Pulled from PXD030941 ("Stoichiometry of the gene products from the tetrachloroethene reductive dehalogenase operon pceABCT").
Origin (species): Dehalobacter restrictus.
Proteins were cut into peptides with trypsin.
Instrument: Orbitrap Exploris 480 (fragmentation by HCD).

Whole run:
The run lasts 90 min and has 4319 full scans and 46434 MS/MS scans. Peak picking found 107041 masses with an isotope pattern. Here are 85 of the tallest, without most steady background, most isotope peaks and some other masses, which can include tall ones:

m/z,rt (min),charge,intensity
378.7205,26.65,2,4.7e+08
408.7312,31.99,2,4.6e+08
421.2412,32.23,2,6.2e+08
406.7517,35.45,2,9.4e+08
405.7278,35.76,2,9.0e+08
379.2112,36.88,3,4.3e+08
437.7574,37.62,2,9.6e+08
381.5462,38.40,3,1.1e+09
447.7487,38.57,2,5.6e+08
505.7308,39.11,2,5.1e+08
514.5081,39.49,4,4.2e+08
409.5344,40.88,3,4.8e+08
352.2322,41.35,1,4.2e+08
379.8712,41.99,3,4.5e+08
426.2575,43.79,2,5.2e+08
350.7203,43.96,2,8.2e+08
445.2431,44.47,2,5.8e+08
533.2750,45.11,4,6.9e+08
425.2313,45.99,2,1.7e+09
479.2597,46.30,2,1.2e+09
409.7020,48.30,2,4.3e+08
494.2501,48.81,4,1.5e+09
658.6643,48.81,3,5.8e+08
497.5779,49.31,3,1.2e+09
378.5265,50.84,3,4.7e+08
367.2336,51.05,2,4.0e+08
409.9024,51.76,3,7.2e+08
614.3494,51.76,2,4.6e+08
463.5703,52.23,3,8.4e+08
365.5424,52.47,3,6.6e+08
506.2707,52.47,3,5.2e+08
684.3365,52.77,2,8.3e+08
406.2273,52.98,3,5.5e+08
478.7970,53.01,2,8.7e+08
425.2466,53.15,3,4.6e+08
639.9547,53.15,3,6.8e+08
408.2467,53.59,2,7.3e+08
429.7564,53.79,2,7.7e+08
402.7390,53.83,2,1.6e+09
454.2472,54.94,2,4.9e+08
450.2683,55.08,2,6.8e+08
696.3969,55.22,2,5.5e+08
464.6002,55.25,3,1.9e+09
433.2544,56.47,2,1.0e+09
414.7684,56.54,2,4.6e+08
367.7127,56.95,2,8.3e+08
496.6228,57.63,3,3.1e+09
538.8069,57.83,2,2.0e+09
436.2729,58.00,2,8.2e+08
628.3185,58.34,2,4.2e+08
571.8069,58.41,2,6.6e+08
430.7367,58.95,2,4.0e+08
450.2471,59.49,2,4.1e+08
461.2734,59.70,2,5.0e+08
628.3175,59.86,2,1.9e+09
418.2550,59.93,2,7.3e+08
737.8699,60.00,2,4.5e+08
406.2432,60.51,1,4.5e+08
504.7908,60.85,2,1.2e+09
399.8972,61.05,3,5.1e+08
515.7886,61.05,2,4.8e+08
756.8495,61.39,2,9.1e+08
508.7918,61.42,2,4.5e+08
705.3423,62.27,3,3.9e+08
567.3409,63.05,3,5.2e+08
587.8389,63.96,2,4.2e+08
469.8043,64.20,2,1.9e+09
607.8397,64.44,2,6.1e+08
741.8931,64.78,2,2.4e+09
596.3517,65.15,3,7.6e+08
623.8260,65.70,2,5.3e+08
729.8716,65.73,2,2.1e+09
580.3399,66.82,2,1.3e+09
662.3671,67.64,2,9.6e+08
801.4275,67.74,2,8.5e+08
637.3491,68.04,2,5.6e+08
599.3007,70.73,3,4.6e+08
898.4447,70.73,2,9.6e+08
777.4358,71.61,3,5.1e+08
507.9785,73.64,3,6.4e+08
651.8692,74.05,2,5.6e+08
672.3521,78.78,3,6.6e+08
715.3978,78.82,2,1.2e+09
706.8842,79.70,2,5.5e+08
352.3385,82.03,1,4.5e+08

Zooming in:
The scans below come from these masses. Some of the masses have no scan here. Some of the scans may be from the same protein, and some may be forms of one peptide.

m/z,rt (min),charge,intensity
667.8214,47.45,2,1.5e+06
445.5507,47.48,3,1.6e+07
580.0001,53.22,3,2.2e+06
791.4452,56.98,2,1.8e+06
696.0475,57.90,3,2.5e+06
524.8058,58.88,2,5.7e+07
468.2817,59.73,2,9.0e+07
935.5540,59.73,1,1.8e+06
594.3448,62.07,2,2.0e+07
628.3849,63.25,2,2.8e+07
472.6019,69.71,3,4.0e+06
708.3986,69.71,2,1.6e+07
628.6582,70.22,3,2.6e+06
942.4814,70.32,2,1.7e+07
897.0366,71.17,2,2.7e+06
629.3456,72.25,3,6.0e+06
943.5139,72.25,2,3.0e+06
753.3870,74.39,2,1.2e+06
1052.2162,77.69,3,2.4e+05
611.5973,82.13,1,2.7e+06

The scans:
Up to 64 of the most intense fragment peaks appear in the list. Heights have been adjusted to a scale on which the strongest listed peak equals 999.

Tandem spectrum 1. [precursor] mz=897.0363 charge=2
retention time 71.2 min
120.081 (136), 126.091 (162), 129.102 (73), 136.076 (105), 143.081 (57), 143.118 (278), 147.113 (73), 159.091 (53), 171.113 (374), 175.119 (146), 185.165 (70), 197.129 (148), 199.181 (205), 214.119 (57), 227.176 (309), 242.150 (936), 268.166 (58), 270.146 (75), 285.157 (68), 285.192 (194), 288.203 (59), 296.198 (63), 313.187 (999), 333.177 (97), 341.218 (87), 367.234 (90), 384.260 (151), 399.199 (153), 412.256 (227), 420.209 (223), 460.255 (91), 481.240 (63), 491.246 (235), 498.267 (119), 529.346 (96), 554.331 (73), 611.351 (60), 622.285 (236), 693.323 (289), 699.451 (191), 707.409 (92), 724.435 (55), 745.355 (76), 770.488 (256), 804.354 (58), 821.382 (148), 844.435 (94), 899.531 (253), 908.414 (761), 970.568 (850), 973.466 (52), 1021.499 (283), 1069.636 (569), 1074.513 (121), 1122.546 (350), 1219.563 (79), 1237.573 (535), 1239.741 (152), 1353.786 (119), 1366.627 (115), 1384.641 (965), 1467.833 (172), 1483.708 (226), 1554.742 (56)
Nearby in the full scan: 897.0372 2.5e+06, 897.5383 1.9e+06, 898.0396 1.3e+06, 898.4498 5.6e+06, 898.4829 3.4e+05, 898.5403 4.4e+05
Peptide: unknown

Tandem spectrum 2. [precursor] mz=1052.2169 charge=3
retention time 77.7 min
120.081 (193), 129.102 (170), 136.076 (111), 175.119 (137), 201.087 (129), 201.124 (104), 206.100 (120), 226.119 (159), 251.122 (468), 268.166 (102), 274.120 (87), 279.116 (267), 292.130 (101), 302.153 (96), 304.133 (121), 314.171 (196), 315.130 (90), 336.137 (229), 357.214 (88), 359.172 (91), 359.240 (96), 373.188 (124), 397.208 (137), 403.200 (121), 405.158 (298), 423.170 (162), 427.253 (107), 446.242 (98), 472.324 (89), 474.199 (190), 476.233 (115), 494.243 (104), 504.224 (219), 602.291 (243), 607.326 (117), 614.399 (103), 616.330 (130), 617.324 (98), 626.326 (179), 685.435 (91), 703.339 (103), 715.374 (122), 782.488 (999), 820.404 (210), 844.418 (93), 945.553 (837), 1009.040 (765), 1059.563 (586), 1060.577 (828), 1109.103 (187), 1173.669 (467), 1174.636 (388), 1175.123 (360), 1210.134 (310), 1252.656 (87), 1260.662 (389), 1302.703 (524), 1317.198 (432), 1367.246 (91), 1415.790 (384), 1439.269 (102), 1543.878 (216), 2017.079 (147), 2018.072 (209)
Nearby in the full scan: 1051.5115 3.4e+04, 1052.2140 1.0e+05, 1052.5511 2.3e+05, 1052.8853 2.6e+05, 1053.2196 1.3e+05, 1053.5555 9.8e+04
Peptide: MFGSVLTAMVTPFNDKLEIDYPAAAILAR (confidence 99%)
Source protein: 4-hydroxy-tetrahydrodipicolinate synthase (dapA, A0A857DI01)
Peak labels: y1 +R (175.119) | y3 +LA (359.240) | y4 +I (472.324) | y6 +AA (614.399) | y7 +A (685.435) | y8 +P (782.488) | y9 +Y (945.553) | y10 +D (1060.577) | y11 +I (1173.669) | y12 +E (1302.703) | y13 +L (1415.790) | y14 +K (1543.878) | y18 (2017.079) | y18^2 (1009.040) | y19^2 +T (1059.563) | y20^2 +V (1109.103) | y22^2 +AM (1210.134) | y23^2 +T (1260.662) | y24^2 +L (1317.198) | b2 +MF (279.116) | b3 +G (336.137) | b4 +S (423.170) | b4-H2O (405.158) | b5-H2O (504.224) | a2 (251.122) | VT internal (201.124) | FGS-H2O internal (274.120) | FGS internal (292.130) | AMV internal (302.153) | TAM internal (304.133) | DKL internal (357.214) | PFN internal (359.172) | TAMV internal (403.200) | PFND internal (474.199) | PFNDK internal (602.291) | PFNDKL internal (715.374) | immonium F (120.081) | immonium Y (136.076) | y18 isotope (2018.072)

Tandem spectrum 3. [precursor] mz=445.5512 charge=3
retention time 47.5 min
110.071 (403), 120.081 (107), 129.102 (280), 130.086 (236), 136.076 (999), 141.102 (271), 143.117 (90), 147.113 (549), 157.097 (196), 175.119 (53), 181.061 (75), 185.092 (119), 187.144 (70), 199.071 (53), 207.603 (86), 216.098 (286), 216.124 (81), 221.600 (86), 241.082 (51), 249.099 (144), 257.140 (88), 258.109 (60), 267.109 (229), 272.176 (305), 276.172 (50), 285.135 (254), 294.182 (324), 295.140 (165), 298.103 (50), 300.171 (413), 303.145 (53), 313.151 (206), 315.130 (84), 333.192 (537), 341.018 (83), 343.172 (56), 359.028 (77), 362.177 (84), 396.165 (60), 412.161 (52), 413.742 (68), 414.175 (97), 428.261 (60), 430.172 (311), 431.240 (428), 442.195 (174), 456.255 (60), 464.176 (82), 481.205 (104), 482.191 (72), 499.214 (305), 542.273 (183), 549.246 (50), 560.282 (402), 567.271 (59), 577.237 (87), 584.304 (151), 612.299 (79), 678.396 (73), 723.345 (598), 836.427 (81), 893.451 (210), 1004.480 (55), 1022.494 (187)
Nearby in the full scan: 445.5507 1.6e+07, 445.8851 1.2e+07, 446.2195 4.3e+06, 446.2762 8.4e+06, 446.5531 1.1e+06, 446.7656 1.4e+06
Peptide: PSQEGLYEHFK (confidence 99%)
Source protein: 4-hydroxy-tetrahydrodipicolinate synthase (dapA, A0A857DI01)
Peak labels: y1 +K (147.113) | y2 +F (294.182) | y3 +H (431.240) | y3^2 (216.124) | y4 +E (560.282) | y5 +Y (723.345) | y5^2 (362.177) | y6 +L (836.427) | y7 +G (893.451) | y8 +E (1022.494) | b2 +PS (185.092) | b3 +Q (313.151) | b4 +E (442.195) | b5 +G (499.214) | b6 +L (612.299) | y1-H2O (129.102) | y1-NH3 (130.086) | y2-H2O (276.172) | y4-H2O (542.273) | y8-H2O (1004.480) | y9-NH3^2 (567.271) | b3-H2O (295.140) | b5-H2O (481.205) | b5-NH3 (482.191) | a2 (157.097) | a6 (584.304) | SQ internal (216.098) | EH-H2O internal (249.099) | HF-CO internal (257.140) | QE internal (258.109) | EH internal (267.109) | HF internal (285.135) | QEG internal (315.130) | EHF-H2O internal (396.165) | YEH-H2O internal (412.161) | EHF internal (414.175) | YEH internal (430.172) | YEHF internal (577.237) | immonium H (110.071) | immonium F (120.081) | immonium Y (136.076)

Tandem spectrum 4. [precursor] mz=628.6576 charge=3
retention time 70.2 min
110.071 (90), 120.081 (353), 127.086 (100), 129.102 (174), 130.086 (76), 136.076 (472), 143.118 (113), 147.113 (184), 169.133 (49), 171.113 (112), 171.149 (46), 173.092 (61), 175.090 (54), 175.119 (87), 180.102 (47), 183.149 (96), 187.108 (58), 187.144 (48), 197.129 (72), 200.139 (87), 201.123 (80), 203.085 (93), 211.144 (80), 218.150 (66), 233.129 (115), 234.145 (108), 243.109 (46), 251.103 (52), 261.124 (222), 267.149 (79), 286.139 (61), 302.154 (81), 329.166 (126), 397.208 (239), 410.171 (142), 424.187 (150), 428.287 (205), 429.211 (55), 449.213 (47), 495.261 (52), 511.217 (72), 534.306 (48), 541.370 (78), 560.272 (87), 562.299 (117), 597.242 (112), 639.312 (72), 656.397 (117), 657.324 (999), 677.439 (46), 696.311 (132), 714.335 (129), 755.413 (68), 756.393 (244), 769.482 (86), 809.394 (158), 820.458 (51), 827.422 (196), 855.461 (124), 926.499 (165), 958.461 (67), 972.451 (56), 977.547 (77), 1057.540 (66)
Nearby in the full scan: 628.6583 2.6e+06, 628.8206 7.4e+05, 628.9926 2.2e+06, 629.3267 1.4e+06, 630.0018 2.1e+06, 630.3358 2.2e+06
Peptide: VSNQLDGIMAVVPYYSK (confidence 99%)
Source protein: 4-hydroxy-tetrahydrodipicolinate synthase (dapA, A0A857DI01)
Peak labels: y1 +K (147.113) | y2 +S (234.145) | y3 +Y (397.208) | y4 +Y (560.272) | y5^2 +P (329.166) | y6 +V (756.393) | y7 +V (855.461) | y8 +A (926.499) | y9 +M (1057.540) | b2 +VS (187.108) | b4 +NQ (429.211) | b6 +LD (657.324) | b7 +G (714.335) | b8 +I (827.422) | b9 +M (958.461) | y1-H2O (129.102) | y1-NH3 (130.086) | b6-H2O (639.312) | GI-CO internal (143.118) | VP-CO internal (169.133) | GI internal (171.113) | MA-CO internal (175.090) | VP internal (197.129) | MA internal (203.085) | PY-CO internal (233.129) | NQ internal (243.109) | YS internal (251.103) | PY internal (261.124) | LDG internal (286.139) | GIM internal (302.154) | PYY internal (424.187) | PYYS internal (511.217) | immonium Y (136.076)

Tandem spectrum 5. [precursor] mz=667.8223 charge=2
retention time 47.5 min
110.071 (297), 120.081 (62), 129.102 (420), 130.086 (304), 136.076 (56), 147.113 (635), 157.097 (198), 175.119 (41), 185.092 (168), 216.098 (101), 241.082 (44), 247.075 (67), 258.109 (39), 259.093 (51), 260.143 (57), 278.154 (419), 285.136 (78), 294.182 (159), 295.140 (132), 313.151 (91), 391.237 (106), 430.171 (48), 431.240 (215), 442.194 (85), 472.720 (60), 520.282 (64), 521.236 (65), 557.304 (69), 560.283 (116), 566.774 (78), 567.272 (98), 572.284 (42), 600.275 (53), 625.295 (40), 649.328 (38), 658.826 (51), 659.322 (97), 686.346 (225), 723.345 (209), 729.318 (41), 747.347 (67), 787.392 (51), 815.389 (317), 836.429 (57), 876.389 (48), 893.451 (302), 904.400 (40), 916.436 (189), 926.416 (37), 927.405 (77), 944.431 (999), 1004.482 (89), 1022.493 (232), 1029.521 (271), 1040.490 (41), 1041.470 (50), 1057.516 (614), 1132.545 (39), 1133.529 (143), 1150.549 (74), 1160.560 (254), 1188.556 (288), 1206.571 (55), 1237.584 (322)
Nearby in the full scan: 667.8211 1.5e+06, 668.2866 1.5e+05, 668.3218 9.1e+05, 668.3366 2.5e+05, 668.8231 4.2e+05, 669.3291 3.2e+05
Same neutral mass as scan 3, at another charge and at about the same time. Shared peaks include scan 3's y1, y2, y3, y4, y5, y6, y7 and y8.
Peptide: PSQEGLYEHFK (confidence 99%)
Source protein: 4-hydroxy-tetrahydrodipicolinate synthase (dapA, A0A857DI01)
Peak labels: y1 +K (147.113) | y2 +F (294.182) | y3 +H (431.240) | y4 +E (560.283) | y5 +Y (723.345) | y6 +L (836.429) | y7 +G (893.451) | y8 +E (1022.493) | y9 +Q (1150.549) | y10 +S (1237.584) | b2 +PS (185.092) | b3 +Q (313.151) | b4 +E (442.194) | b8 (904.400) | b9 +H (1041.470) | b9^2 (521.236) | y1-H2O (129.102) | y1-NH3 (130.086) | y8-H2O (1004.482) | y9-H2O (1132.545) | y9-NH3 (1133.529) | y9-H2O^2 (566.774) | y9-NH3^2 (567.272) | b3-H2O (295.140) | a2 (157.097) | SQ internal (216.098) | QE internal (258.109) | HF internal (285.136) | YEH internal (430.171) | immonium H (110.071) | immonium F (120.081) | immonium Y (136.076)

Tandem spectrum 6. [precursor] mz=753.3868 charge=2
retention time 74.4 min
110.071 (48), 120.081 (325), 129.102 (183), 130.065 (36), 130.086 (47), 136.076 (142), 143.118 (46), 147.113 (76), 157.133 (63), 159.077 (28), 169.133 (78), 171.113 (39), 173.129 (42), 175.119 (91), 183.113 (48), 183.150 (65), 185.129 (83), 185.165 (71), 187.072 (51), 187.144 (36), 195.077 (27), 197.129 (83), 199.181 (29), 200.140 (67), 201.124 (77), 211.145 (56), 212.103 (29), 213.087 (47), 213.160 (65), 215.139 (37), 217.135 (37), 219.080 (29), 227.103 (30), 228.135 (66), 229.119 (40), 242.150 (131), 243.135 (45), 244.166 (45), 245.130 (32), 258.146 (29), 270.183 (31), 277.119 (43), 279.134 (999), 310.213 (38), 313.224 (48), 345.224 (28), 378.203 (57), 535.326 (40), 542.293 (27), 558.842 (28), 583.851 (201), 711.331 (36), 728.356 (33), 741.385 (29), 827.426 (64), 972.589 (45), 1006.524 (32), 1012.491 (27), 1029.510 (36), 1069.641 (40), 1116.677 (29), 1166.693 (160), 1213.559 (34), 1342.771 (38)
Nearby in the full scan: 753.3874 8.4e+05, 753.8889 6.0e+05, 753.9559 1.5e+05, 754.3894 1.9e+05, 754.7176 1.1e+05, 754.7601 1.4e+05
Peptide: VSNQLDGIMAVVPY (confidence 75%)
Source protein: 4-hydroxy-tetrahydrodipicolinate synthase (dapA, A0A857DI01), if the peptide is right
Peak labels: y2 +PY (279.134) | y3 +V (378.203) | b5 (542.293) | b8 +DGI (827.426) | b10 +MA (1029.510) | AVV internal (270.183) | immonium Y (136.076)

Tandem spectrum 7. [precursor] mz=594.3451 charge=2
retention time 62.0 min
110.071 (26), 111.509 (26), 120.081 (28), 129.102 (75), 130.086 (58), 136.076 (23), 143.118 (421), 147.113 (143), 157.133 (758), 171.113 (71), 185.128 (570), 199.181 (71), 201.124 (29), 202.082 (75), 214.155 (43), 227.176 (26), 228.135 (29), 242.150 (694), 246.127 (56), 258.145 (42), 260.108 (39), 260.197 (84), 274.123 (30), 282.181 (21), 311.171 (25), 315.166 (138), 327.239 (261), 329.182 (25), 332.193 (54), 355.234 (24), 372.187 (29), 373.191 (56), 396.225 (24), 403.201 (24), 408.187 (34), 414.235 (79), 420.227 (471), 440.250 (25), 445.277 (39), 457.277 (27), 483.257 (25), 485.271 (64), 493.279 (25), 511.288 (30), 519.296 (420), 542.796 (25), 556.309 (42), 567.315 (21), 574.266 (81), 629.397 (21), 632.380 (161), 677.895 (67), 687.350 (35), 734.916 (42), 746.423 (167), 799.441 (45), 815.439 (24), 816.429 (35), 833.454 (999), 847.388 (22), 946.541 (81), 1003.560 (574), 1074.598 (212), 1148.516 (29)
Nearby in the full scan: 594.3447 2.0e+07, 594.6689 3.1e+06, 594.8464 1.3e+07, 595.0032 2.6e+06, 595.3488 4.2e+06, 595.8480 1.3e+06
Peptide: LAGISNIVC[Carbamidomethyl]IK (confidence 99%)
Source protein: 4-hydroxy-tetrahydrodipicolinate synthase (dapA, A0A857DI01)
Peak labels: y1 +K (147.113) | y2 +I (260.197) | y3 +C[Carbamidomethyl] (420.227) | y4 +V (519.296) | y5 +I (632.380) | y6 +N (746.423) | y7 +S (833.454) | y8 +I (946.541) | y9 +G (1003.560) | y10 +A (1074.598) | b2 +LA (185.128) | b3 +G (242.150) | b4 +I (355.234) | b6 +SN (556.309) | y1-H2O (129.102) | y1-NH3 (130.086) | y3-NH3 (403.201) | y7-H2O (815.439) | y7-NH3 (816.429) | y9-H2O^2 (493.279) | a2 (157.133) | a3 (214.155) | a4 (327.239) | GI-CO internal (143.118) | GI internal (171.113) | IS internal (201.124) | SN internal (202.082) | NI internal (228.135) | C[Carbamidomethyl]I-CO internal (246.127) | GIS internal (258.145) | VC[Carbamidomethyl] internal (260.108) | C[Carbamidomethyl]I internal (274.123) | ISN internal (315.166) | AGIS internal (329.182) | GISN internal (372.187) | IVC[Carbamidomethyl] internal (373.191) | SNIV internal (414.235)

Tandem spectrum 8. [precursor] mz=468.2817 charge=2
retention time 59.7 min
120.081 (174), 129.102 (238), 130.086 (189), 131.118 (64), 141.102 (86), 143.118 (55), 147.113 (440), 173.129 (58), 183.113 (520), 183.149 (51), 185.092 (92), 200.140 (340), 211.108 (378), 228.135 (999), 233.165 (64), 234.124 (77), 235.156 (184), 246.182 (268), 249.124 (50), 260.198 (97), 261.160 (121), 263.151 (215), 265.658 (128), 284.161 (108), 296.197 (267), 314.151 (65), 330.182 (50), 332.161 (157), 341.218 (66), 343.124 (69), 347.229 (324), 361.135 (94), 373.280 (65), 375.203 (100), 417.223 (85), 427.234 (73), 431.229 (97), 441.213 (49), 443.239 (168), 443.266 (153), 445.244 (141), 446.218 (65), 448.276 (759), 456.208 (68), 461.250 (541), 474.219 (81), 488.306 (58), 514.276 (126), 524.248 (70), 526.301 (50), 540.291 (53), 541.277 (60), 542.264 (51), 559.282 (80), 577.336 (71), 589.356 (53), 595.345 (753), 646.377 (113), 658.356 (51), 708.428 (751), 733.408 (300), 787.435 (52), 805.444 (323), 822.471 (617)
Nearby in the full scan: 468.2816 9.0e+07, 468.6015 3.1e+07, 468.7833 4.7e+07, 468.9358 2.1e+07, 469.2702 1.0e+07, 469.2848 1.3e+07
Peptide: LNLFTTVK (confidence 99%)
Source protein: 4-hydroxy-tetrahydrodipicolinate synthase (dapA, A0A857DI01)
Peak labels: y1 +K (147.113) | y2 +V (246.182) | y3 +T (347.229) | y4 +T (448.276) | y5 +F (595.345) | y6 +L (708.428) | y7 +N (822.471) | b2 +LN (228.135) | b3 +L (341.218) | y1-H2O (129.102) | y1-NH3 (130.086) | y5-H2O (577.336) | y7-NH3 (805.444) | b2-NH3 (211.108) | a2 (200.140) | LF-CO internal (233.165) | FT internal (249.124) | LF internal (261.160) | NLF internal (375.203) | immonium F (120.081)

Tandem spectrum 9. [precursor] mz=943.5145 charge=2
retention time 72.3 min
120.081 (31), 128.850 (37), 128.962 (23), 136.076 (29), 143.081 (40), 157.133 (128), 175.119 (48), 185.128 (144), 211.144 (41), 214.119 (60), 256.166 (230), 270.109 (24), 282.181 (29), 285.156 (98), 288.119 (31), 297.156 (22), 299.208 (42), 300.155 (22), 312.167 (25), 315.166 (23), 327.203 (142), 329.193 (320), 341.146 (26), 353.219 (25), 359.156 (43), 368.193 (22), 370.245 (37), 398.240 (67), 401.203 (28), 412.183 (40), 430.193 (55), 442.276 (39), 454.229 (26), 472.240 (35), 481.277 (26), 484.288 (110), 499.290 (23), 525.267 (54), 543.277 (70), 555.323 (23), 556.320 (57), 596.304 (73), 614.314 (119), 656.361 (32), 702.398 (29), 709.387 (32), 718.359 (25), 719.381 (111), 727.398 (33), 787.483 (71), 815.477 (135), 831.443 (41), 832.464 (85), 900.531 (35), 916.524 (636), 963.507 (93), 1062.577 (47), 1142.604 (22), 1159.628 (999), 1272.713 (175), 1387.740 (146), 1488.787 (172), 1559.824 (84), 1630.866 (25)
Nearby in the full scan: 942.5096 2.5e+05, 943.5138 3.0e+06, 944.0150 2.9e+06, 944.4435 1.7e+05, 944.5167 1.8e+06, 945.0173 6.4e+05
Peptide: AIAAATDLPVMLYNIPGR (confidence 99%)
Source protein: 4-hydroxy-tetrahydrodipicolinate synthase (dapA, A0A857DI01)
Peak labels: y1 +R (175.119) | y3 +PG (329.193) | y4 +I (442.276) | y5 +N (556.320) | y6 +Y (719.381) | y7 +L (832.464) | y8 +M (963.507) | y9 +V (1062.577) | y10 +P (1159.628) | y11 +L (1272.713) | y12 +D (1387.740) | y13 +T (1488.787) | y14 +A (1559.824) | y15 +A (1630.866) | b2 +AI (185.128) | b3 +A (256.166) | b4 +A (327.203) | b5 +A (398.240) | b6 +T (499.290) | b7 +D (614.314) | b8 +L (727.398) | y3-NH3 (312.167) | y10-NH3 (1142.604) | b6-H2O (481.277) | b7-H2O (596.304) | b8-H2O (709.387) | a2 (157.133) | a4 (299.208) | a5 (370.245) | AA internal (143.081) | LP internal (211.144) | AAA internal (214.119) | ATD-H2O internal (270.109) | ATD internal (288.119) | AAAT internal (315.166) | AATD internal (359.156) | ATDL internal (401.203) | PVMLYN internal (718.359) | immonium Y (136.076)

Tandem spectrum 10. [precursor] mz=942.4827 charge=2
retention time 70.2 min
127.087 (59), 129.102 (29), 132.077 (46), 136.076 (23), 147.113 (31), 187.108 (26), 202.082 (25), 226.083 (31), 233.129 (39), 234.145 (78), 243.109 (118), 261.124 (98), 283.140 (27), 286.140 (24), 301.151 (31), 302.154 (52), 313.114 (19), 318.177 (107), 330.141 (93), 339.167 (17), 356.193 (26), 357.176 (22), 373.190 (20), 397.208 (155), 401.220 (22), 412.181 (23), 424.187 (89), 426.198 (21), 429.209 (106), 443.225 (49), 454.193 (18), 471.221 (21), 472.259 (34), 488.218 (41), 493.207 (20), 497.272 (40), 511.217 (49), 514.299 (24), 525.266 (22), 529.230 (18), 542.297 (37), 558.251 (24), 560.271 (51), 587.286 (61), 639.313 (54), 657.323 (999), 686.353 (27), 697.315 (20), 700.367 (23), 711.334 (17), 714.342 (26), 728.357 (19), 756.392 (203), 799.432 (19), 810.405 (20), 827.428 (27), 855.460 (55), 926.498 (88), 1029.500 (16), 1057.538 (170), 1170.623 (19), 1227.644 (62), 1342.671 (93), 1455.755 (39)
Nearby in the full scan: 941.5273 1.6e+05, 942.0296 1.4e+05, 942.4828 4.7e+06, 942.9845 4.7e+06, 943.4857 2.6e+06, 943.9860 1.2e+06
The same neutral mass as scan 4, in a different charge state and at about the same time. The peaks in common include that scan's y1, y2, y3, y4, y6, y7, y8 and y9.
Peptide: VSNQLDGIMAVVPYYSK (confidence 99%)
Source protein: 4-hydroxy-tetrahydrodipicolinate synthase (dapA, A0A857DI01)
Peak labels: y1 +K (147.113) | y2 +S (234.145) | y3 +Y (397.208) | y4 +Y (560.271) | y6 +VP (756.392) | y7 +V (855.460) | y8 +A (926.498) | y9 +M (1057.538) | y10 +I (1170.623) | y12 +DG (1342.671) | y13 +L (1455.755) | b2 +VS (187.108) | b3 +N (301.151) | b4 +Q (429.209) | b5 +L (542.297) | b6 +D (657.323) | b7 +G (714.342) | b8 +I (827.428) | b10 +MA (1029.500) | b12 +VV (1227.644) | y1-H2O (129.102) | b3-H2O (283.140) | b4-NH3 (412.181) | b5-NH3 (525.266) | b6-H2O (639.313) | b7-NH3 (697.315) | b8-NH3 (810.405) | a5 (514.299) | a8 (799.432) | SN internal (202.082) | PY-CO internal (233.129) | NQ internal (243.109) | PY internal (261.124) | LDG internal (286.140) | GIM internal (302.154) | SNQ internal (330.141) | NQL internal (356.193) | QLD internal (357.176) | GIMA internal (373.190) | MAVV internal (401.220) | PYY internal (424.187) | SNQL internal (443.225) | NQLD internal (471.221) | PYYS internal (511.217) | immonium Y (136.076)

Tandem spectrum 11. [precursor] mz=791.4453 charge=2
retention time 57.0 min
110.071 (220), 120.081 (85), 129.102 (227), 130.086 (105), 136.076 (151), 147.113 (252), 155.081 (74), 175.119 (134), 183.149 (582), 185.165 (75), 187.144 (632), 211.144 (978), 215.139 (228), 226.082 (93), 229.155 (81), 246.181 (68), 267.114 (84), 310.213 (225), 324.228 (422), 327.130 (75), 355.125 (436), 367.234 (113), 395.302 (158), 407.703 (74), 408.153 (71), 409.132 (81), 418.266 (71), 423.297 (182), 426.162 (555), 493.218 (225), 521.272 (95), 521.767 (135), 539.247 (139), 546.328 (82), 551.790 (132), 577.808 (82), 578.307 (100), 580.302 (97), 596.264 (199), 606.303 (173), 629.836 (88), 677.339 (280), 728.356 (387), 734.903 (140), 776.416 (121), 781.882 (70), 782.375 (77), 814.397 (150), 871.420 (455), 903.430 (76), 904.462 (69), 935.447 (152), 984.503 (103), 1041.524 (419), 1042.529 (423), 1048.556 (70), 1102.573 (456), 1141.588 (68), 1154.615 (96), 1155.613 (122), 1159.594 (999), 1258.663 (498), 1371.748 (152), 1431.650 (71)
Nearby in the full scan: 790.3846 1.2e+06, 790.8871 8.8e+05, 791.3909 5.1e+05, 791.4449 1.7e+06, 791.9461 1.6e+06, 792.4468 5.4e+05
Peptide: LPIVGPTQTEQASLK (confidence 99%)
Source protein: 4-hydroxy-tetrahydrodipicolinate synthase (dapA, A0A857DI01)
Peak labels: y1 +K (147.113) | y4 +ASL (418.266) | y5 +Q (546.328) | y7 +TE (776.416) | y10 +PTQ (1102.573) | y10^2 (551.790) | y11 +G (1159.594) | y11^2 (580.302) | y12 +V (1258.663) | y12^2 (629.836) | y13 +I (1371.748) | y14^2 +P (734.903) | b2 +LP (211.144) | b3 +I (324.228) | b4 +V (423.297) | y1-H2O (129.102) | y1-NH3 (130.086) | y11-H2O (1141.588) | a2 (183.149) | a4 (395.302) | GP internal (155.081) | PIV internal (310.213) | PIVG internal (367.234)

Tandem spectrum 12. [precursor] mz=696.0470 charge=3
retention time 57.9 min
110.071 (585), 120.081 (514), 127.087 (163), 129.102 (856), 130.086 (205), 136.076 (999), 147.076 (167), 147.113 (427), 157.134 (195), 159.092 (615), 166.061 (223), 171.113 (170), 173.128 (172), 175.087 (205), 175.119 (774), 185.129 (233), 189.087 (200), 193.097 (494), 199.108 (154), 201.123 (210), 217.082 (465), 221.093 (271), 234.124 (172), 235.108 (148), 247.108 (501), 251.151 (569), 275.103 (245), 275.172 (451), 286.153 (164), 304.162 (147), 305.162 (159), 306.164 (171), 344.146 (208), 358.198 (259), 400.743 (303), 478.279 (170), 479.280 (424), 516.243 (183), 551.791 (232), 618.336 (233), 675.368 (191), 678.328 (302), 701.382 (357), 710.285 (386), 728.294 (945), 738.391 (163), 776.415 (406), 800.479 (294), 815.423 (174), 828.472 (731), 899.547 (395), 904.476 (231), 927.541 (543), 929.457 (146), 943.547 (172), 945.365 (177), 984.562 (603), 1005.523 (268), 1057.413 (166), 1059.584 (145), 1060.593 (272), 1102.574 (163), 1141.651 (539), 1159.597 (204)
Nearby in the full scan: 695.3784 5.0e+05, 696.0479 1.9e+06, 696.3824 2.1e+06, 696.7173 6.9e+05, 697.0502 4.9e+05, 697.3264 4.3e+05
Against scan 11, the neutral mass is about 504.24 Da heavier. The peaks in common include scan 11's y1, y7, y10, y10^2 and y11. Moved by the same mass: scan 11's b3 to 828.472 (b8 here), b4 to 927.541 (b9 here).
Peptide: AGGYRLPIVGPTQTEQASLK (confidence 99%)
Source protein: 4-hydroxy-tetrahydrodipicolinate synthase (dapA, A0A857DI01)
Peak labels: y1 +K (147.113) | y6 (675.368) | y7 +T (776.415) | y8 +Q (904.476) | y9 +T (1005.523) | y10 +P (1102.574) | y10^2 (551.791) | y11 +G (1159.597) | b6 (618.336) | b7^2 +P (358.198) | b8 +I (828.472) | b9 +V (927.541) | b10 +G (984.562) | y1-H2O (129.102) | y1-NH3 (130.086) | y4-NH3^2 (201.123) | a8 (800.479) | a9 (899.547) | immonium Y (136.076)

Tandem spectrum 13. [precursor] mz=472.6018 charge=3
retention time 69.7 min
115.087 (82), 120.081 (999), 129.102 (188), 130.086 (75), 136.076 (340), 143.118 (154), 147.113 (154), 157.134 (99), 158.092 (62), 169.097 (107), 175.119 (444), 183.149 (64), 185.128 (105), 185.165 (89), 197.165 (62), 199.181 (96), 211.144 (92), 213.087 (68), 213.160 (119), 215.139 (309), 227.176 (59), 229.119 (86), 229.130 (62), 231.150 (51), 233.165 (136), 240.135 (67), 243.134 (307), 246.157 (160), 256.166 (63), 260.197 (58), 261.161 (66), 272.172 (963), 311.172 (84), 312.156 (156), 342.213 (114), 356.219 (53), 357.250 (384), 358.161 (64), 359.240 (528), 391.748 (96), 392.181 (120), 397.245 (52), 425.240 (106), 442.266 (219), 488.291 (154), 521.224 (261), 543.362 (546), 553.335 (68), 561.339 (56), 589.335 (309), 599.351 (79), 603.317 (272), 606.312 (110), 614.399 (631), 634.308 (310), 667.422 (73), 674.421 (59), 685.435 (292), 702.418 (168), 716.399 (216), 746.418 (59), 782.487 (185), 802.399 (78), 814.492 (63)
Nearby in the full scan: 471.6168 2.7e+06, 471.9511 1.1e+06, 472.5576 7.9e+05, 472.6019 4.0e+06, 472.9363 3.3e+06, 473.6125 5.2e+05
Relative to scan 2, this peptide measures about 1738.85 Da lighter. Shared peaks include scan 2's y1, y3, y6, y7 and y8.
Peptide: LEIDYPAAAILAR (confidence 99%)
Source protein: 4-hydroxy-tetrahydrodipicolinate synthase (dapA, A0A857DI01)
Peak labels: y1 +R (175.119) | y2 +A (246.157) | y3 +L (359.240) | y5 +AI (543.362) | y6 +A (614.399) | y7 +A (685.435) | y8 +P (782.487) | y8^2 (391.748) | b2 +LE (243.134) | b3 +I (356.219) | b5 +DY (634.308) | b7 +PA (802.399) | y1-NH3 (158.092) | y2-NH3 (229.130) | y3-NH3 (342.213) | a2 (215.139) | a5 (606.312) | PAA internal (240.135) | AAI internal (256.166) | PAAA internal (311.172) | EID internal (358.161) | IDY internal (392.181) | EIDY internal (521.224) | immonium Y (136.076)
Probably co-isolated: KAELFLLDMPLK/3 at m/z 473.28, with y1 (147.113) | y2 (260.197) | y3 (357.250) | b4 (442.266) | y4 (488.291) | b5 (589.335) | y5 (603.317) | b6 (702.418) | y6 (716.399)

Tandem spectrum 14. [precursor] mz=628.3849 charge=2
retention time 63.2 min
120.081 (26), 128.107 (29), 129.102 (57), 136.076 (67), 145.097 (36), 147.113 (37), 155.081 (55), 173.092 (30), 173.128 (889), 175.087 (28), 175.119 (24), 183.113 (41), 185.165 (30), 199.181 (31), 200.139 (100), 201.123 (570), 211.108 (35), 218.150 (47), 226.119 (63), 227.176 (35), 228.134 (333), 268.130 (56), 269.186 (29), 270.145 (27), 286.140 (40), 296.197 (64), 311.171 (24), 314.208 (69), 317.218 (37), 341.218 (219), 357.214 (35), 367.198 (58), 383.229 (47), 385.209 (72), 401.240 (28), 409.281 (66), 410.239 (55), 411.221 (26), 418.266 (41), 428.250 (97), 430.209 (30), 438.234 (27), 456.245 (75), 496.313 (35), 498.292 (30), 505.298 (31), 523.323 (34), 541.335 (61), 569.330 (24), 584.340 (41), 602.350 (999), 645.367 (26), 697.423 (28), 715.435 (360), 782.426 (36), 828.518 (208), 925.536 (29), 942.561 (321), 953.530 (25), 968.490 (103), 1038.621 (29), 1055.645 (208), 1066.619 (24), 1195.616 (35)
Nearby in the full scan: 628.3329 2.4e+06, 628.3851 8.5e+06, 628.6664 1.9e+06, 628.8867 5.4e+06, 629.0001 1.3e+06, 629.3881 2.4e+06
Peptide: TVINLLPSTVAK (confidence 99%)
Source protein: 4-hydroxy-tetrahydrodipicolinate synthase (dapA, A0A857DI01)
Peak labels: y1 +K (147.113) | y2 +A (218.150) | y3 +V (317.218) | y4 +T (418.266) | y5 +S (505.298) | y6 +P (602.350) | y7 +L (715.435) | y8 +L (828.518) | y9 +N (942.561) | y10 +I (1055.645) | b2 +TV (201.123) | b3 +I (314.208) | b4 +N (428.250) | b5 +L (541.335) | b10 (1038.621) | y1-H2O (129.102) | y2-H2O (200.139) | y4-NH3 (401.240) | y6-H2O (584.340) | y7-H2O (697.423) | y9-NH3 (925.536) | b2-H2O (183.113) | b3-H2O (296.197) | b4-H2O (410.239) | b4-NH3 (411.221) | b5-H2O (523.323) | a2 (173.128) | LL-CO internal (199.181) | LL internal (227.176) | IN internal (228.134) | PST-H2O internal (268.130) | PST internal (286.140) | INL internal (341.218) | PSTV internal (385.209) | PSTVA internal (456.245)

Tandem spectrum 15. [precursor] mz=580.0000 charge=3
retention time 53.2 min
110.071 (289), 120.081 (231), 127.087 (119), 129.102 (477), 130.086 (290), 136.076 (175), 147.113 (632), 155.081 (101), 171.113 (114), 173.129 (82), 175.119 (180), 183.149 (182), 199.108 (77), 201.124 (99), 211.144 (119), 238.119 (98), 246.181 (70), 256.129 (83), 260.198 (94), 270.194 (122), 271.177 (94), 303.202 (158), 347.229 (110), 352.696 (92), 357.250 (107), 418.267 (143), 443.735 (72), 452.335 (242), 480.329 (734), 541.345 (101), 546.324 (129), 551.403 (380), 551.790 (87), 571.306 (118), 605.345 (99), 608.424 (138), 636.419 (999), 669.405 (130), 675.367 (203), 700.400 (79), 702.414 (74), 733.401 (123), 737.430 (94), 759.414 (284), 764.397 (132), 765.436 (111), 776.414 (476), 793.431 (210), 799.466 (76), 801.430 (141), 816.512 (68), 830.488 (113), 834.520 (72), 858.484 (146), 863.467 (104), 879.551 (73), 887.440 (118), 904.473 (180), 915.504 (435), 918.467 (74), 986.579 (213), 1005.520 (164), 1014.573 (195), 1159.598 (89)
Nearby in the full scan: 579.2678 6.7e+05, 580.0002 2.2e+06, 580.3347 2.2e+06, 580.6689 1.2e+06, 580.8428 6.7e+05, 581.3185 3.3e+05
Compared with scan 11, this peptide measures about 156.10 Da heavier. Recurring here: that scan's y1, y4, y5, y7, y10^2 and y11. Shifted by that mass: scan 11's b3 to 480.329 (b4 here).
Peptide: RLPIVGPTQTEQASLK (confidence 99%)
Source protein: 4-hydroxy-tetrahydrodipicolinate synthase (dapA, A0A857DI01)
Peak labels: y1 +K (147.113) | y2 +L (260.198) | y3 +S (347.229) | y4 +A (418.267) | y5 +Q (546.324) | y6 +E (675.367) | y7 +T (776.414) | y8 +Q (904.473) | y9 +T (1005.520) | y10^2 +P (551.790) | y11 +G (1159.598) | b2 +RL (270.194) | b4 +PI (480.329) | b6 +VG (636.419) | b8 +PT (834.520) | y1-H2O (129.102) | y1-NH3 (130.086) | y4-NH3^2 (201.124) | y8-NH3 (887.440) | y8-H2O^2 (443.735) | b2-NH3^2 (127.087) | b3-H2O^2 (175.119) | b8-H2O (816.512) | a4 (452.335) | a6 (608.424) | GP internal (155.081) | PT-CO internal (171.113) | LP-CO internal (183.149) | PT internal (199.108) | LP internal (211.144) | GPT-H2O internal (238.119) | GPT internal (256.129)

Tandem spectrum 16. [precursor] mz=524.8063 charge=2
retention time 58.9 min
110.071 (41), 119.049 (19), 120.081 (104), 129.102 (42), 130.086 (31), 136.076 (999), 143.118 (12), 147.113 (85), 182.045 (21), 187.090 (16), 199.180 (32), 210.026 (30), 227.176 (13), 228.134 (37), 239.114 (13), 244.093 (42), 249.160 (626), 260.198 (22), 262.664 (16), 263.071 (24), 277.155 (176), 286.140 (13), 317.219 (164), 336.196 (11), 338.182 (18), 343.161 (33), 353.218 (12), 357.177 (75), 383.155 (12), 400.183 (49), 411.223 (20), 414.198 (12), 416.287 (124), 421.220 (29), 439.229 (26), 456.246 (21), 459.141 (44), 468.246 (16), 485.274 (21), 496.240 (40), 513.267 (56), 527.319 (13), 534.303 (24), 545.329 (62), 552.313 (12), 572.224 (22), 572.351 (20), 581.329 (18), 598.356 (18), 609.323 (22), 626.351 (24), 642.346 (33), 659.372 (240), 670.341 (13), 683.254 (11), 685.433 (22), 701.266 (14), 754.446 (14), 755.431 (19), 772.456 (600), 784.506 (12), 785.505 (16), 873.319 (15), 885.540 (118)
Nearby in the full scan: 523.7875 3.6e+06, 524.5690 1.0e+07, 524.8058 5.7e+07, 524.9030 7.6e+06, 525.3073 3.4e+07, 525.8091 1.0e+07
Peptide: YLLNEVGIK (confidence 99%)
Source protein: 4-hydroxy-tetrahydrodipicolinate synthase (dapA, A0A857DI01)
Peak labels: y1 +K (147.113) | y2 +I (260.198) | y3 +G (317.219) | y4 +V (416.287) | y5 +E (545.329) | y6 +N (659.372) | y7 +L (772.456) | y8 +L (885.540) | b2 +YL (277.155) | y1-H2O (129.102) | y1-NH3 (130.086) | y5-H2O (527.319) | y6-NH3 (642.346) | y7-H2O (754.446) | y7-NH3 (755.431) | a2 (249.160) | LL-CO internal (199.180) | LL internal (227.176) | LN internal (228.134) | NE internal (244.093) | EVG internal (286.140) | NEV internal (343.161) | LNE internal (357.177) | NEVG internal (400.183) | LNEV internal (456.246) | immonium Y (136.076)

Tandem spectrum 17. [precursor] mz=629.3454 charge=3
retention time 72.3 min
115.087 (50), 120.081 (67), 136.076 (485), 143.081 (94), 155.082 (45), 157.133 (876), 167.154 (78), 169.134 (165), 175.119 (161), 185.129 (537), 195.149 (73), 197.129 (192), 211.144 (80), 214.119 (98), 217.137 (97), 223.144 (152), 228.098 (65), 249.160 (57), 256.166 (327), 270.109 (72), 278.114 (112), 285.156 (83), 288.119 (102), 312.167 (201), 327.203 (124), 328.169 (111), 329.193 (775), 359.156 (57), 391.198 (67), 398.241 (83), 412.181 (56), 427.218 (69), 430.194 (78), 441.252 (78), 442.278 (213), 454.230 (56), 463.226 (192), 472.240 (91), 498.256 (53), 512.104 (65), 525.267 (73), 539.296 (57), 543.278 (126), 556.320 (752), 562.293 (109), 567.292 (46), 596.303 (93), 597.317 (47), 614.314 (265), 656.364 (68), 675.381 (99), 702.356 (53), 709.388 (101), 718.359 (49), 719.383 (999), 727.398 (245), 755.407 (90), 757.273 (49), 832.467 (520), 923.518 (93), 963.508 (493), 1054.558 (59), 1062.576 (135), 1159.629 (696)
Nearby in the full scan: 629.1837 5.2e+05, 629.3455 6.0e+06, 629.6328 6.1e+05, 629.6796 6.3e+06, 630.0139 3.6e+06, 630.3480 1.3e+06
The same neutral mass as scan 9, at another charge and at about the same time. Shared peaks include scan 9's y3, y4, y5, y6, y7, y8, y9 and y10.
Peptide: AIAAATDLPVMLYNIPGR (confidence 99%)
Source protein: 4-hydroxy-tetrahydrodipicolinate synthase (dapA, A0A857DI01)
Peak labels: y1 +R (175.119) | y3 +PG (329.193) | y4 +I (442.278) | y5 +N (556.320) | y6 +Y (719.383) | y7 +L (832.467) | y8 +M (963.508) | y9 +V (1062.576) | y10 +P (1159.629) | b2 +AI (185.129) | b3 +A (256.166) | b4 +A (327.203) | b5 +A (398.241) | b7 +TD (614.314) | b8 +L (727.398) | b10 +PV (923.518) | b11 +M (1054.558) | y3-NH3 (312.167) | y5-NH3 (539.296) | y6-NH3 (702.356) | b7-H2O (596.303) | b8-H2O (709.388) | a2 (157.133) | AA-CO internal (115.087) | AA internal (143.081) | PG internal (155.082) | PV-CO internal (169.134) | PV internal (197.129) | LP internal (211.144) | AAA internal (214.119) | ATD-H2O internal (270.109) | YN internal (278.114) | ATD internal (288.119) | PVM internal (328.169) | AATD internal (359.156) | LYN internal (391.198) | TDLP internal (427.218) | LPVM internal (441.252) | PVMLYN internal (718.359) | immonium Y (136.076)

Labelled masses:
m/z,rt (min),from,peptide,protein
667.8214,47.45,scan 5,PSQEGLYEHFK,dapA
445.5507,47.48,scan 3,PSQEGLYEHFK,dapA
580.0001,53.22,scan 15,RLPIVGPTQTEQASLK,dapA
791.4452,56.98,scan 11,LPIVGPTQTEQASLK,dapA
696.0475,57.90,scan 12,AGGYRLPIVGPTQTEQASLK,dapA
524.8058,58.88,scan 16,YLLNEVGIK,dapA
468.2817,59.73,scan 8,LNLFTTVK,dapA
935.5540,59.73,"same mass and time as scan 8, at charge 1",LNLFTTVK,dapA
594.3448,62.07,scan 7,LAGISNIVC[Carbamidomethyl]IK,dapA
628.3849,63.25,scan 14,TVINLLPSTVAK,dapA
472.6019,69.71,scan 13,LEIDYPAAAILAR,dapA
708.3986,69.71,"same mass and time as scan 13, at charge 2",LEIDYPAAAILAR,dapA
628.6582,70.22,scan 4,VSNQLDGIMAVVPYYSK,dapA
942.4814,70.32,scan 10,VSNQLDGIMAVVPYYSK,dapA
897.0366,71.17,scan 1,not assigned,-
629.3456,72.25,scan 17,AIAAATDLPVMLYNIPGR,dapA
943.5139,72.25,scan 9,AIAAATDLPVMLYNIPGR,dapA
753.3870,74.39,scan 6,VSNQLDGIMAVVPY (uncertain),"dapA, if the peptide is right"
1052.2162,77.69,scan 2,MFGSVLTAMVTPFNDKLEIDYPAAAILAR,dapA
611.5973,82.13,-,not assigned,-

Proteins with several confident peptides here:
- Scans 2, 3, 4, 5, 7, 8, 9, 10, 11, 12, 13, 14, 15, 16 and 17: 12 peptides of 4-hydroxy-tetrahydrodipicolinate synthase (dapA, A0A857DI01). These scans cover residues 1-29, 57-64, 92-160 and 253-281 of its 294 residues. Scan 6 may belong here too.